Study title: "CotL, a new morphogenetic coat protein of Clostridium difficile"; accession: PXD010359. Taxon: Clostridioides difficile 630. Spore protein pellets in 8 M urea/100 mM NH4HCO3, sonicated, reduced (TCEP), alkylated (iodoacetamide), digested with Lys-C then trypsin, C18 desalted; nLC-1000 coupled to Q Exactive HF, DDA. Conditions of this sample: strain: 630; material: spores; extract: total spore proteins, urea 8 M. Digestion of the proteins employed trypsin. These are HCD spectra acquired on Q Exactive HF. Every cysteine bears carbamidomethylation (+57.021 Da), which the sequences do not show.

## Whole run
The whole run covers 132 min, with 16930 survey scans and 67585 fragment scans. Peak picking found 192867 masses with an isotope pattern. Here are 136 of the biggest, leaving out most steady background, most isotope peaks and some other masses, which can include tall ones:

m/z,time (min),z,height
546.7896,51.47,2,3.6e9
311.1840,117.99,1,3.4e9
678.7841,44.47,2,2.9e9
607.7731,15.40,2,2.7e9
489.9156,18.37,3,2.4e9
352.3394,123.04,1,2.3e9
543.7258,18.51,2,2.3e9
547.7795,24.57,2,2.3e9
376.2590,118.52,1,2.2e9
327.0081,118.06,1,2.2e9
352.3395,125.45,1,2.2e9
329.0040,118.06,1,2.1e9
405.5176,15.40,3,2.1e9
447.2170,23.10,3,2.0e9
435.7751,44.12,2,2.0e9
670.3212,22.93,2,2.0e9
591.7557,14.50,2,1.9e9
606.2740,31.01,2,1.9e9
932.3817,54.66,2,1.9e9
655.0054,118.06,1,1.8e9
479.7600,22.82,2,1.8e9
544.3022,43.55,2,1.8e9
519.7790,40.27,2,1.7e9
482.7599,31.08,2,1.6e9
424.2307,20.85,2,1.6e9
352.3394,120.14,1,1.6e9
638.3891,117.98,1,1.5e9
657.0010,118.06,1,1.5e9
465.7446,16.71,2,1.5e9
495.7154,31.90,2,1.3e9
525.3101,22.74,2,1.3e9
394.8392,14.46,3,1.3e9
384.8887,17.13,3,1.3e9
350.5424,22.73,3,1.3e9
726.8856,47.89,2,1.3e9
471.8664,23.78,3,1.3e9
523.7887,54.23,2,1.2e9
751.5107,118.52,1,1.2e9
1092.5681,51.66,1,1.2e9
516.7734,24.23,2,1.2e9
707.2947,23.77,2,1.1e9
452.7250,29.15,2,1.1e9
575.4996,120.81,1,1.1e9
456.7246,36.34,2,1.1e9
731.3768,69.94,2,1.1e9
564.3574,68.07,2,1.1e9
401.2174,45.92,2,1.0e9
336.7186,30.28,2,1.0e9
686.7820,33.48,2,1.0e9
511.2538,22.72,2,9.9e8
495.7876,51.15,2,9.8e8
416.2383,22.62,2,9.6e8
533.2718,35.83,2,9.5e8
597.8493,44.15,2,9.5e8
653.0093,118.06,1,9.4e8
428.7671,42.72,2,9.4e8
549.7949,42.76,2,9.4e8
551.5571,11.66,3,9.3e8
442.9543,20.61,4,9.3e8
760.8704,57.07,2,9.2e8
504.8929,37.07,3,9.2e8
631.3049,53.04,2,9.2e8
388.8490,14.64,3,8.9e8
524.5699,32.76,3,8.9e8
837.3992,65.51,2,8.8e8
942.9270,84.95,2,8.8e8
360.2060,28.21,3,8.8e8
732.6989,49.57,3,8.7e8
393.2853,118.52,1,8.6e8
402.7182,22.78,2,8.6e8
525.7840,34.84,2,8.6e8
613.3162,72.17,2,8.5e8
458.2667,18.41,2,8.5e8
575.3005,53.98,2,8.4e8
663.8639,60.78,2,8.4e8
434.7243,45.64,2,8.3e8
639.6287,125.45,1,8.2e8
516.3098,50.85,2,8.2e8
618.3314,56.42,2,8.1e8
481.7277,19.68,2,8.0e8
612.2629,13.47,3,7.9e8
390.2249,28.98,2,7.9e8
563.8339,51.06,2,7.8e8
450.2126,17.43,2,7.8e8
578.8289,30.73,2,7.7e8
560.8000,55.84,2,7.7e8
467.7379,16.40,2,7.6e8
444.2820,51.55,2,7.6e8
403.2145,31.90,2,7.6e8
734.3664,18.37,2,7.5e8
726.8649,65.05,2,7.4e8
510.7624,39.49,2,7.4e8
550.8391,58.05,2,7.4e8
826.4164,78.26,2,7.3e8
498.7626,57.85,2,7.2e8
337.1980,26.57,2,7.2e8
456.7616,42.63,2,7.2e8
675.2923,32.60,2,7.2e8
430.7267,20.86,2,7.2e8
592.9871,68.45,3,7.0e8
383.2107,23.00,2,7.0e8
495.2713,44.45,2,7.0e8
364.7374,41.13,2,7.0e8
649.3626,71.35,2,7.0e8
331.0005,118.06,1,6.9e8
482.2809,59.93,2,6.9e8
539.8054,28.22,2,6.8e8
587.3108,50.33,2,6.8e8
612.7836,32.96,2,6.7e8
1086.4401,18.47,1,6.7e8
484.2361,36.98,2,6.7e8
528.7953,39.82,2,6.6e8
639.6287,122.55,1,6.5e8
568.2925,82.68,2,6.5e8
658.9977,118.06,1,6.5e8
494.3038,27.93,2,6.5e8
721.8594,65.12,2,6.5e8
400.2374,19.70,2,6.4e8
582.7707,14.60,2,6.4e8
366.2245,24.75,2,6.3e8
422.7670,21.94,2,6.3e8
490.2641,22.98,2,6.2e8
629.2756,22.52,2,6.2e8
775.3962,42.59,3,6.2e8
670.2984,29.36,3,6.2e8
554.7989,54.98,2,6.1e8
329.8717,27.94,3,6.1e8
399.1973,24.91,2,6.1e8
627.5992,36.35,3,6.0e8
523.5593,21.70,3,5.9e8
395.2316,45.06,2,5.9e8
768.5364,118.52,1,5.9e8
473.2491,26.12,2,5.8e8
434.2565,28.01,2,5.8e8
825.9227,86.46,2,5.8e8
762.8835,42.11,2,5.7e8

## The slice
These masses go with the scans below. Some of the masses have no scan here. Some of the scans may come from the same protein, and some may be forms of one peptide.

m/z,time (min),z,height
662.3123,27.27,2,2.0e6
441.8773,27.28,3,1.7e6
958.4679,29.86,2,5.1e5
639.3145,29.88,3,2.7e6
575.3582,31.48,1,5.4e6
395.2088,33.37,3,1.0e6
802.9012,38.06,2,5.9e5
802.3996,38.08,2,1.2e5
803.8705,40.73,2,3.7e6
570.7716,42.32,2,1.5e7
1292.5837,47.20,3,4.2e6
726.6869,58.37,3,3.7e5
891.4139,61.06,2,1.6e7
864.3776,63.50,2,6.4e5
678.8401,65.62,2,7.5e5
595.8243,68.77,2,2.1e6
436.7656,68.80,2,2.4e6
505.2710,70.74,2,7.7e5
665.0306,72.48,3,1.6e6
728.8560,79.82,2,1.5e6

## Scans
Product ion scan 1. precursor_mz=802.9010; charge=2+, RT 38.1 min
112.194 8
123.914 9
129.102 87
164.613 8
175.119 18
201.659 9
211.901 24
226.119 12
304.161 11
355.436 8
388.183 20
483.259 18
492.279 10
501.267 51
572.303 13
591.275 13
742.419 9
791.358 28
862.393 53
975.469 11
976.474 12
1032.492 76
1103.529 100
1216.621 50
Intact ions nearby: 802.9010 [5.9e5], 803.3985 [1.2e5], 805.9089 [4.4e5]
Possible identities:
1. SGDKLAGLAAESAEER picked at isotope +1 - 99%
From: Ethanolamine ammonia-lyase large subunit (eutB, Q187M3)
Identified fragments: 175.119 y(1) | 304.161 y(2) | 388.183 b(4) | 483.259 b(5)-18 | 501.267 b(5) | 572.303 b(6) | 591.275 y(5) | 742.419 b(8) | 791.358 y(7) | 862.393 y(8) | 975.469 y(9) | 976.474 y(9) M+1 | 1032.492 y(10) | 1103.529 y(11) | 1216.621 y(12)

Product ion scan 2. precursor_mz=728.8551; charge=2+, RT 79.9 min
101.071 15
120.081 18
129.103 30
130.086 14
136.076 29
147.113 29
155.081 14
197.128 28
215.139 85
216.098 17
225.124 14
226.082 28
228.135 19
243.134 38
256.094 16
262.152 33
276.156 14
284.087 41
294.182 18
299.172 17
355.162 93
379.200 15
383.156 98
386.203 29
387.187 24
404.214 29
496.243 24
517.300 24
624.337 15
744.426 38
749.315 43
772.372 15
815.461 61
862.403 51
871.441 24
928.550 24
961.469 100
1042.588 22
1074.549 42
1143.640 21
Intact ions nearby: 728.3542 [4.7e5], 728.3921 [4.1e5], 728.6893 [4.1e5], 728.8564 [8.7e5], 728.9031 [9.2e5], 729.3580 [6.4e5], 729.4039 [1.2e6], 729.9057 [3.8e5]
Possible identities:
1. ENQTIVEWYFK - 60%
2. none of these - 40%
From: Conjugative transposon protein Tn1549-like, CTn4-Orf19 (CD630_11040, Q18AV4), if the peptide is right
Identified fragments: 101.071 immonium Q | 120.081 immonium F | 129.103 y(1)-18 | 130.086 y(1)-17 | 136.076 immonium Y | 147.113 y(1) | 216.098 a(2) | 226.082 b(2)-18 | 294.182 y(2) | 772.372 y(5) | 871.441 y(6)
Probable second peptide in the scan: ELATNLANLIQEK (2+, m/z 728.90): 243.134 b(2) | 276.156 y(2) | 404.214 y(3) | 517.300 y(4) | 744.426 y(6) | 815.461 y(7) | 928.550 y(8) | 1042.588 y(9) | 1143.640 y(10)

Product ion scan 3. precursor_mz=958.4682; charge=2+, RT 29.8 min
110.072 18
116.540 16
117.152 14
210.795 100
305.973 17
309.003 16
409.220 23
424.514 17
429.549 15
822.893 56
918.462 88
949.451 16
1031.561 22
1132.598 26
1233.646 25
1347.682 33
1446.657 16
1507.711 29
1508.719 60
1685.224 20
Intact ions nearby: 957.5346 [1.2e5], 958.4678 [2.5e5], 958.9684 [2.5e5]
Possible identities:
1. VTAHCNTTIGEQGTLSAR - 90%
From: Ethanolamine ammonia-lyase large subunit (eutB, Q187M3)
Identified fragments: 110.072 immonium H | 409.220 b(4) | 822.893 y(15)^2+ | 918.462 y(9) | 1031.561 y(10) | 1132.598 y(11) | 1233.646 y(12) | 1347.682 y(13) | 1507.711 y(14)

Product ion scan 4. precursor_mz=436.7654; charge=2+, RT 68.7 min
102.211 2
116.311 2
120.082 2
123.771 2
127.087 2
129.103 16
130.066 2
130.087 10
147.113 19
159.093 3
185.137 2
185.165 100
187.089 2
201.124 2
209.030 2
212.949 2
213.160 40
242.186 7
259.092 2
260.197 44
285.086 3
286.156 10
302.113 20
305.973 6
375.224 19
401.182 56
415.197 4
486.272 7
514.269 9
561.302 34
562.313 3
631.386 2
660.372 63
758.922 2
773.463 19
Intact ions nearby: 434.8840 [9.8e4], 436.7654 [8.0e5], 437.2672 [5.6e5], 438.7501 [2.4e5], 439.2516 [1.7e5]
Possible identities:
1. VLVWDIK - 99%
From: Conjugative transposon protein Tn1549-like, CTn4-Orf19 (CD630_11040, Q18AV4)
Identified fragments: 129.103 y(1)-18 | 130.087 y(1)-17 | 147.113 y(1) | 159.093 immonium W | 185.165 a(2) | 213.160 b(2) | 242.186 y(2)-18 | 260.197 y(2) | 286.156 internal VW | 302.113 internal WD | 375.224 y(3) | 401.182 internal VWD | 415.197 internal WDI | 514.269 internal LVWD | 561.302 y(4) | 660.372 y(5) | 773.463 y(6)

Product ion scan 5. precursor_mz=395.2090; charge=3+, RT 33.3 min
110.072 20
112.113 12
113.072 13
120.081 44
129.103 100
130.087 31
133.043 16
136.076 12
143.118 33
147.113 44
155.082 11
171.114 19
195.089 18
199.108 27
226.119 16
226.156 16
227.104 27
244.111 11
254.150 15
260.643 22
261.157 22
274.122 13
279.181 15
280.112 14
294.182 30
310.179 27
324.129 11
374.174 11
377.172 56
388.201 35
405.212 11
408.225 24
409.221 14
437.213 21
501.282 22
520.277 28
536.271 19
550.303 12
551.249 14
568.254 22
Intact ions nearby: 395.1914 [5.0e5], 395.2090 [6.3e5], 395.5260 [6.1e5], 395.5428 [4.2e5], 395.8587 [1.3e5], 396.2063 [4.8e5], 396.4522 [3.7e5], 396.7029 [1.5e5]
Possible identities:
1. IGHEINPEFK - 99%
From: 6-phospho-beta-glucosidase, bglA7 (bglA7, Q184X3)
Identified fragments: 110.072 immonium H | 120.081 immonium F | 129.103 y(1)-18 | 130.087 y(1)-17 | 143.118 a(2) | 147.113 y(1) | 171.114 b(2) | 260.643 y(4)^2+ | 294.182 y(2) | 324.129 internal GHE | 374.174 internal PEF | 405.212 y(3)-18 | 409.221 a(4) | 437.213 b(4) | 520.277 y(4) | 550.303 b(5)
Probable second peptide in the scan: KVCLDCFNK (3+, m/z 395.19): 261.157 y(2) | 388.201 b(3) | 408.225 y(3) | 501.282 b(4) | 568.254 y(4)

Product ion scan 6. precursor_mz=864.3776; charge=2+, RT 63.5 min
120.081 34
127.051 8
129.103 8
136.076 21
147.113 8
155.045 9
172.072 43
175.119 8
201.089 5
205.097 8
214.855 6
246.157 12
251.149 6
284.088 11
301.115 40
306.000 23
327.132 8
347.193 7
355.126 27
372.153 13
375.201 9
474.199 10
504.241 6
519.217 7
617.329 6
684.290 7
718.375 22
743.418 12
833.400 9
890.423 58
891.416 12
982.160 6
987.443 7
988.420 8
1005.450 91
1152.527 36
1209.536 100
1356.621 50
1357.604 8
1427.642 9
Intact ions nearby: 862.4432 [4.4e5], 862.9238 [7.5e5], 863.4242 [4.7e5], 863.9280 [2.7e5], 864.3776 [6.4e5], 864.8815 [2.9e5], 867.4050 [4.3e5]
Possible identities:
1. GNEAFGFN(deam)GDTIEEAR - 99%
From: Ethanolamine ammonia-lyase large subunit (eutB, Q187M3)
Identified fragments: 120.081 immonium F | 155.045 b(2)-17 | 172.072 b(2) | 175.119 y(1) | 201.089 internal EA | 205.097 internal FG | 246.157 y(2) | 284.088 b(3)-17 | 301.115 b(3) | 355.126 b(4)-17 | 372.153 b(4) | 375.201 y(3) | 504.241 y(4) | 519.217 b(5) | 617.329 y(5) | 718.375 y(6) | 833.400 y(7) | 890.423 y(8) | 987.443 y(9)-18 | 988.420 y(9)-17 | 1005.450 y(9) | 1152.527 y(10) | 1209.536 y(11) | 1356.621 y(12) | 1427.642 y(13)

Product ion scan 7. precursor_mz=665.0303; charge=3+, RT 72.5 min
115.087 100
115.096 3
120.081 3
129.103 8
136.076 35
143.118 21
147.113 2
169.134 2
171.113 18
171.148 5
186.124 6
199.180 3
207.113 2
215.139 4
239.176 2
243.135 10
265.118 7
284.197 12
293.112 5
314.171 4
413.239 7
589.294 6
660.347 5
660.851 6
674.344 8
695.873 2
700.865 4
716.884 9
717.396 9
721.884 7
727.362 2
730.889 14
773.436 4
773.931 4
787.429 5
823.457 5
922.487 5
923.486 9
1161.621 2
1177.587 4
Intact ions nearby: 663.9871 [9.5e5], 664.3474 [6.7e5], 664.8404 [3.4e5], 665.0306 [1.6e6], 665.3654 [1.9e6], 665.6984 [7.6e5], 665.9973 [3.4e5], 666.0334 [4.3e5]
Possible identities: none found

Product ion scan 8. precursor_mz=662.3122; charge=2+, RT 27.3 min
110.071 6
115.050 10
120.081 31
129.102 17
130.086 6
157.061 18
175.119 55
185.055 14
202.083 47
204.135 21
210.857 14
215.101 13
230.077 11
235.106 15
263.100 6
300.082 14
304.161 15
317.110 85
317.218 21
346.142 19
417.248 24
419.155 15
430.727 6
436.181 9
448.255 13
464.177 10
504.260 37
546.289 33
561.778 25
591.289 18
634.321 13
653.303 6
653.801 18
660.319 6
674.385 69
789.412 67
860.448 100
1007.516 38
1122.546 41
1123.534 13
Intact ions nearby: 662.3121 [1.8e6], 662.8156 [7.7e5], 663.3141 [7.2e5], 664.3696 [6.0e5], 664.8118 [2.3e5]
Possible identities:
1. SNDFADKEIER - 99%
From: Tyrosine specific protein phosphatases domain-containing protein (CD630_22720, Q185E4)
Identified fragments: 120.081 immonium F | 175.119 y(1) | 185.055 b(2)-17 | 202.083 b(2) | 230.077 internal ND | 300.082 b(3)-17 | 304.161 y(2) | 317.110 b(3) | 417.248 y(3) | 430.727 y(7)^2+ | 436.181 a(4) | 464.177 b(4) | 504.260 y(8)^2+ | 546.289 y(4) | 561.778 y(9)^2+ | 653.303 p-18^2+ | 653.801 p-17^2+ | 674.385 y(5) | 789.412 y(6) | 860.448 y(7) | 1007.516 y(8) | 1122.546 y(9)

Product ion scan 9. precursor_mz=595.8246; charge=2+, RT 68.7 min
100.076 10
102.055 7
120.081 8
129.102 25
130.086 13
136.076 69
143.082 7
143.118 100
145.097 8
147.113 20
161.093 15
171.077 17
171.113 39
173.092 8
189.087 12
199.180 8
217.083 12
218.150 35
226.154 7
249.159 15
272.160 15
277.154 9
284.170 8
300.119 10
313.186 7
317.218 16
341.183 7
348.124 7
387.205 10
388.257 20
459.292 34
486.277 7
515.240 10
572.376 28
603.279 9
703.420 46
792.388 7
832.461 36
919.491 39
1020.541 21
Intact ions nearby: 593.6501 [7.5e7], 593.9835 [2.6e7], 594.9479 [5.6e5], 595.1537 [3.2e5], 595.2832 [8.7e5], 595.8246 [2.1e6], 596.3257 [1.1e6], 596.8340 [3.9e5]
Possible identities:
1. GLTSEMIAAVAK - 99%
From: Ethanolamine ammonia-lyase large subunit (eutB, Q187M3)
Identified fragments: 102.055 immonium E | 129.102 y(1)-18 | 130.086 y(1)-17 | 143.082 internal AA | 143.118 a(2) | 147.113 y(1) | 161.093 internal TS-28 | 171.077 internal TS-18 | 171.113 b(2) | 189.087 internal TS | 217.083 internal SE | 218.150 y(2) | 272.160 b(3) | 313.186 internal AAVA | 317.218 y(3) | 341.183 b(4)-18 | 348.124 internal SEM | 387.205 internal MIAA | 388.257 y(4) | 459.292 y(5) | 572.376 y(6) | 703.420 y(7) | 832.461 y(8) | 919.491 y(9) | 1020.541 y(10)

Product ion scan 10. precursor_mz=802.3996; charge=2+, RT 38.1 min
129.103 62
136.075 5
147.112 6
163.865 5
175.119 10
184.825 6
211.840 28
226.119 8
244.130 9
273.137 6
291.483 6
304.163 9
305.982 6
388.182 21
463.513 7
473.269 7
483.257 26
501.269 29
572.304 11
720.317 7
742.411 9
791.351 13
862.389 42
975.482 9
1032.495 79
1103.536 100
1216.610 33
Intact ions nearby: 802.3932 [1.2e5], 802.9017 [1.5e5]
Possible identities:
1. SGDKLAGLAAESAEER - 99%
From: Ethanolamine ammonia-lyase large subunit (eutB, Q187M3)
Identified fragments: 175.119 y(1) | 244.130 internal DK | 304.163 y(2) | 388.182 b(4) | 473.269 a(5) | 483.257 b(5)-18 | 501.269 b(5) | 572.304 b(6) | 720.317 y(6) | 742.411 b(8) | 791.351 y(7) | 862.389 y(8) | 975.482 y(9) | 1032.495 y(10) | 1103.536 y(11) | 1216.610 y(12)

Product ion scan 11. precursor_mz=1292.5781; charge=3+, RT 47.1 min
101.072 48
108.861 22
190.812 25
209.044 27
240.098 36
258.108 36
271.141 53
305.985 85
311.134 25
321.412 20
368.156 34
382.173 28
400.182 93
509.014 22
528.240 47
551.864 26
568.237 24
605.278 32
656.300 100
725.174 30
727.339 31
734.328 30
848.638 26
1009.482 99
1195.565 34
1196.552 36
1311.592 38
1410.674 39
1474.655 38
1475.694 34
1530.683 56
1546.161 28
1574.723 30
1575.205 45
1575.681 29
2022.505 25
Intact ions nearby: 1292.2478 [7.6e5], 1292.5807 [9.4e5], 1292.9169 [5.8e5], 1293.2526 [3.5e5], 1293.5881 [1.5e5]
Possible identities: no reliable match

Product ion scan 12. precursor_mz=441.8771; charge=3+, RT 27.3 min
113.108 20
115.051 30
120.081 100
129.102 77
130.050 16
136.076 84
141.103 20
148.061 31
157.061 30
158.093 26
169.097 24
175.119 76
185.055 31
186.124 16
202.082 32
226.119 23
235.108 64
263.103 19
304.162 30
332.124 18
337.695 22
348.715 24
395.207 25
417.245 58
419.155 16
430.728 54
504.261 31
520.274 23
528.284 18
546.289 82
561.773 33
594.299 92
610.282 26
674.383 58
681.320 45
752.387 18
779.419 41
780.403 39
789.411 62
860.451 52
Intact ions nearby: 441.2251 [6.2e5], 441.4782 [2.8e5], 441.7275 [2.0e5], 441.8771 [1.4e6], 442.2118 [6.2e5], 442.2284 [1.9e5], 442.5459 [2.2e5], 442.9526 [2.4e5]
The same neutral mass as scan 8, at another charge and at about the same time. Recurring here: that scan's y(3), y(4), y(5), y(6), y(7), y(7)^2+, y(8)^2+ and y(9)^2+.
Possible identities:
1. SNDFADKEIER - 99%
From: Tyrosine specific protein phosphatases domain-containing protein (CD630_22720, Q185E4)
Identified fragments: 120.081 immonium F | 158.093 y(1)-17 | 175.119 y(1) | 185.055 b(2)-17 | 202.082 b(2) | 235.108 internal DF-28 | 263.103 internal DF | 304.162 y(2) | 337.695 y(5)^2+ | 395.207 y(6)^2+ | 417.245 y(3) | 430.728 y(7)^2+ | 504.261 y(8)^2+ | 528.284 y(4)-18 | 546.289 y(4) | 561.773 y(9)^2+ | 610.282 y(10)-17^2+ | 674.383 y(5) | 789.411 y(6) | 860.451 y(7)

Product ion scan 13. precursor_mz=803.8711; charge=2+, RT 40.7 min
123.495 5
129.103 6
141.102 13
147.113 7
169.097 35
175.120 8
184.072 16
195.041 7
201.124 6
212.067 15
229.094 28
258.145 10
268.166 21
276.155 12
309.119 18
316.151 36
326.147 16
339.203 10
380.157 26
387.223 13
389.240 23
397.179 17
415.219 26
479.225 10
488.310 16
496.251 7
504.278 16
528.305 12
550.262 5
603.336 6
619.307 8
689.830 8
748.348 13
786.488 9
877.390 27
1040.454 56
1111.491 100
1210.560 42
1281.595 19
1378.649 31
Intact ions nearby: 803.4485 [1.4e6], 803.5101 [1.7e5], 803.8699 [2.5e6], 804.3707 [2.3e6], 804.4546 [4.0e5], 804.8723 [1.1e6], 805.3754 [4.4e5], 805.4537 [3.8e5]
Possible identities:
1. NNPAVAYEEDEVTR - 99%
From: Ethanolamine ammonia-lyase large subunit (eutB, Q187M3)
Identified fragments: 141.102 internal PA-28 | 169.097 internal PA | 175.120 y(1) | 201.124 internal VT | 212.067 b(2)-17 | 229.094 b(2) | 268.166 internal PAV | 309.119 b(3)-17 | 326.147 b(3) | 339.203 internal PAVA | 380.157 b(4)-17 | 397.179 b(4) | 479.225 b(5)-17 | 496.251 b(5) | 504.278 y(4) | 550.262 b(6)-17 | 619.307 y(5) | 689.830 y(12)^2+ | 748.348 y(6) | 877.390 y(7) | 1040.454 y(8) | 1111.491 y(9) | 1210.560 y(10) | 1281.595 y(11) | 1378.649 y(12)

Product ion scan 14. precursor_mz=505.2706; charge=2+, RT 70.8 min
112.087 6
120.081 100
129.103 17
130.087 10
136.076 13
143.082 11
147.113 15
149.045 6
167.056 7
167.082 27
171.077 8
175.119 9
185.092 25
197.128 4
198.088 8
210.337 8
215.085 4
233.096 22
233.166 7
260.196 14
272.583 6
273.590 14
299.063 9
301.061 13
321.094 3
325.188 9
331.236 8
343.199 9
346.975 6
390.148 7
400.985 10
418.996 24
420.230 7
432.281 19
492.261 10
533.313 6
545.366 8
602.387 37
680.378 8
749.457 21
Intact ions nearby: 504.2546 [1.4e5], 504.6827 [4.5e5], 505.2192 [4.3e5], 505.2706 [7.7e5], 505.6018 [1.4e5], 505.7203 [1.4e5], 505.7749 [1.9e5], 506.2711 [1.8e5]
Possible identities:
1. EMFGLTAIK - 99%
From: Ethanolamine ammonia-lyase large subunit (eutB, Q187M3)
Identified fragments: 120.081 immonium F | 129.103 y(1)-18 | 130.087 y(1)-17 | 147.113 y(1) | 233.096 a(2) | 260.196 y(2) | 331.236 y(3) | 343.199 internal GLTA | 390.148 b(3)-18 | 432.281 y(4) | 545.366 y(5) | 602.387 y(6) | 749.457 y(7)

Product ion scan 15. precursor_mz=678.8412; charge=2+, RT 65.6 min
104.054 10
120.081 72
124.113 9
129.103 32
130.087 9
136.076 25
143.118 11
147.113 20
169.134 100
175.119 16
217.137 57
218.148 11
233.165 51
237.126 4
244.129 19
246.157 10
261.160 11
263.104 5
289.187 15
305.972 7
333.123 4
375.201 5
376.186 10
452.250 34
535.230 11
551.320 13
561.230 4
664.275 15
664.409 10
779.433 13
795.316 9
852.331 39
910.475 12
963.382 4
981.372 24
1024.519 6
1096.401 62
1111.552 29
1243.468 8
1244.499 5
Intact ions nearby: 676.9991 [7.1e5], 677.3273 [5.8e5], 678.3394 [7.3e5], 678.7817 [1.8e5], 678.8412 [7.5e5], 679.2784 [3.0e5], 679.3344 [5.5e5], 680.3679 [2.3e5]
Possible identities:
1. LMSNMDLVYAAK picked at isotope +1 - 99%
From: Ethanolamine ammonia-lyase large subunit (eutB, Q187M3)
Identified fragments: 104.054 immonium M | 129.103 y(1)-18 | 130.087 y(1)-17 | 136.076 immonium Y | 147.113 y(1) | 217.137 a(2) | 218.148 y(2) | 289.187 y(3) | 333.123 internal MSN | 452.250 y(4) | 551.320 y(5) | 664.409 y(6) | 779.433 y(7) | 910.475 y(8) | 1024.519 y(9) | 1111.552 y(10)

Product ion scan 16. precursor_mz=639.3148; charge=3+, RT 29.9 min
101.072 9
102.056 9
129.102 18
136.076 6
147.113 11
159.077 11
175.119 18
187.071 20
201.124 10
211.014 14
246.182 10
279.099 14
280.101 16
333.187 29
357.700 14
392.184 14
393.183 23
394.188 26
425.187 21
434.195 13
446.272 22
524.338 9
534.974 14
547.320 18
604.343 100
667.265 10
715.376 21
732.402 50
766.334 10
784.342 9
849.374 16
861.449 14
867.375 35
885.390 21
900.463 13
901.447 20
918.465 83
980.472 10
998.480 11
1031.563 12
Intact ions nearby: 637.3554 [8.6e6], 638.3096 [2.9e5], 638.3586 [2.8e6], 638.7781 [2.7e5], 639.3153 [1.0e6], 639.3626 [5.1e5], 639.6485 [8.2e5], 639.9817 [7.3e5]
Possible identities:
1. VTAHCNTTIGEQGTLSAR - 99%
From: Ethanolamine ammonia-lyase large subunit (eutB, Q187M3)
Identified fragments: 101.072 immonium Q | 102.056 immonium E | 159.077 internal GT | 175.119 y(1) | 187.071 internal GE | 201.124 b(2) | 333.187 y(3) | 357.700 y(7)-18^2+ | 434.195 b(8)-18^2+ | 446.272 y(4) | 547.320 y(5) | 604.343 y(6) | 715.376 y(7)-17 | 732.402 y(7) | 766.334 b(7)-18 | 784.342 b(7) | 861.449 y(8) | 867.375 b(8)-18 | 885.390 b(8) | 900.463 y(9)-18 | 901.447 y(9)-17 | 918.465 y(9) | 980.472 b(9)-18 | 998.480 b(9)

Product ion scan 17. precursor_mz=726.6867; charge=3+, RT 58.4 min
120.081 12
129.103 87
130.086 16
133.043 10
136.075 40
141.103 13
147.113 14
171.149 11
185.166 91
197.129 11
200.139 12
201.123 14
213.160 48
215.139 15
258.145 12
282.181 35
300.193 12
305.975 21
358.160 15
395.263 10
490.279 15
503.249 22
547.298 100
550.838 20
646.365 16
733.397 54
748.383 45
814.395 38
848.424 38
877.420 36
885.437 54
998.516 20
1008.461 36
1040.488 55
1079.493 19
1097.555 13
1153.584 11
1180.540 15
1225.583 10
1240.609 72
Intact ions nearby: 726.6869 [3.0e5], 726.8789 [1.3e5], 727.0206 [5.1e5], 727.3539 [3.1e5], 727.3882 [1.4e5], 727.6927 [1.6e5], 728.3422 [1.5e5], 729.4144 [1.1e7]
Possible identities:
1. KLEEAGADAITACDSVGPAFR - 99%
From: Dihydroorotate dehydrogenase B (NAD(+)), catalytic subunit (pyrD1, Q188E6)
Identified fragments: 120.081 immonium F | 133.043 immonium C(cam) | 490.279 y(4) | 547.298 y(5) | 646.365 y(6) | 733.397 y(7) | 814.395 b(8) | 848.424 y(8) | 885.437 b(9) | 998.516 b(10) | 1008.461 y(9) | 1079.493 y(10) | 1153.584 b(12)-17 | 1180.540 y(11)

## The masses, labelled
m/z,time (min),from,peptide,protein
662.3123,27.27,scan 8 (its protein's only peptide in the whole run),SNDFADKEIER,Tyrosine specific protein phosphatases domain-containing protein (Q185E4) (rests on one peptide)
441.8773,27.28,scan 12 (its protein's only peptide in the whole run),SNDFADKEIER,Tyrosine specific protein phosphatases domain-containing protein (Q185E4) (rests on one peptide)
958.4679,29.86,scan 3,VTAHCNTTIGEQGTLSAR,eutB
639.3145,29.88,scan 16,VTAHCNTTIGEQGTLSAR,eutB
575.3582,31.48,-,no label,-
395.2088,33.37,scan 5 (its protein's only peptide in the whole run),IGHEINPEFK,bglA7 (rests on one peptide)
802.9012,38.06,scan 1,SGDKLAGLAAESAEER picked at isotope +1,eutB
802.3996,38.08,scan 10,SGDKLAGLAAESAEER,eutB
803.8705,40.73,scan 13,NNPAVAYEEDEVTR,eutB
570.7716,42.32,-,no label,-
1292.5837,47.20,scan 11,no label,-
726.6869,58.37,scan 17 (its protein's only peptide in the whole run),KLEEAGADAITACDSVGPAFR,pyrD1 (rests on one peptide)
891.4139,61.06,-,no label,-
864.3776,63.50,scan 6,GNEAFGFN(deam)GDTIEEAR,eutB
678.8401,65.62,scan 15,LMSNMDLVYAAK picked at isotope +1,eutB
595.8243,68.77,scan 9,GLTSEMIAAVAK,eutB
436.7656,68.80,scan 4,VLVWDIK,"Conjugative transposon protein Tn1549-like, CTn4-Orf19 (Q18AV4)"
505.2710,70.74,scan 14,EMFGLTAIK,eutB
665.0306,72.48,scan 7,no label,-
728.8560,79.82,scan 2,ENQTIVEWYFK (uncertain),"Conjugative transposon protein Tn1549-like, CTn4-Orf19 (Q18AV4), if the peptide is right"

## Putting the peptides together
- Scans 1, 3, 6, 9, 10, 13, 14, 15 and 16: 7 peptides of Ethanolamine ammonia-lyase large subunit (eutB, Q187M3). These scans cover residues 29-44, 61-74, 116-139, 143-160, 254-269 and 417-425 of its 454 residues.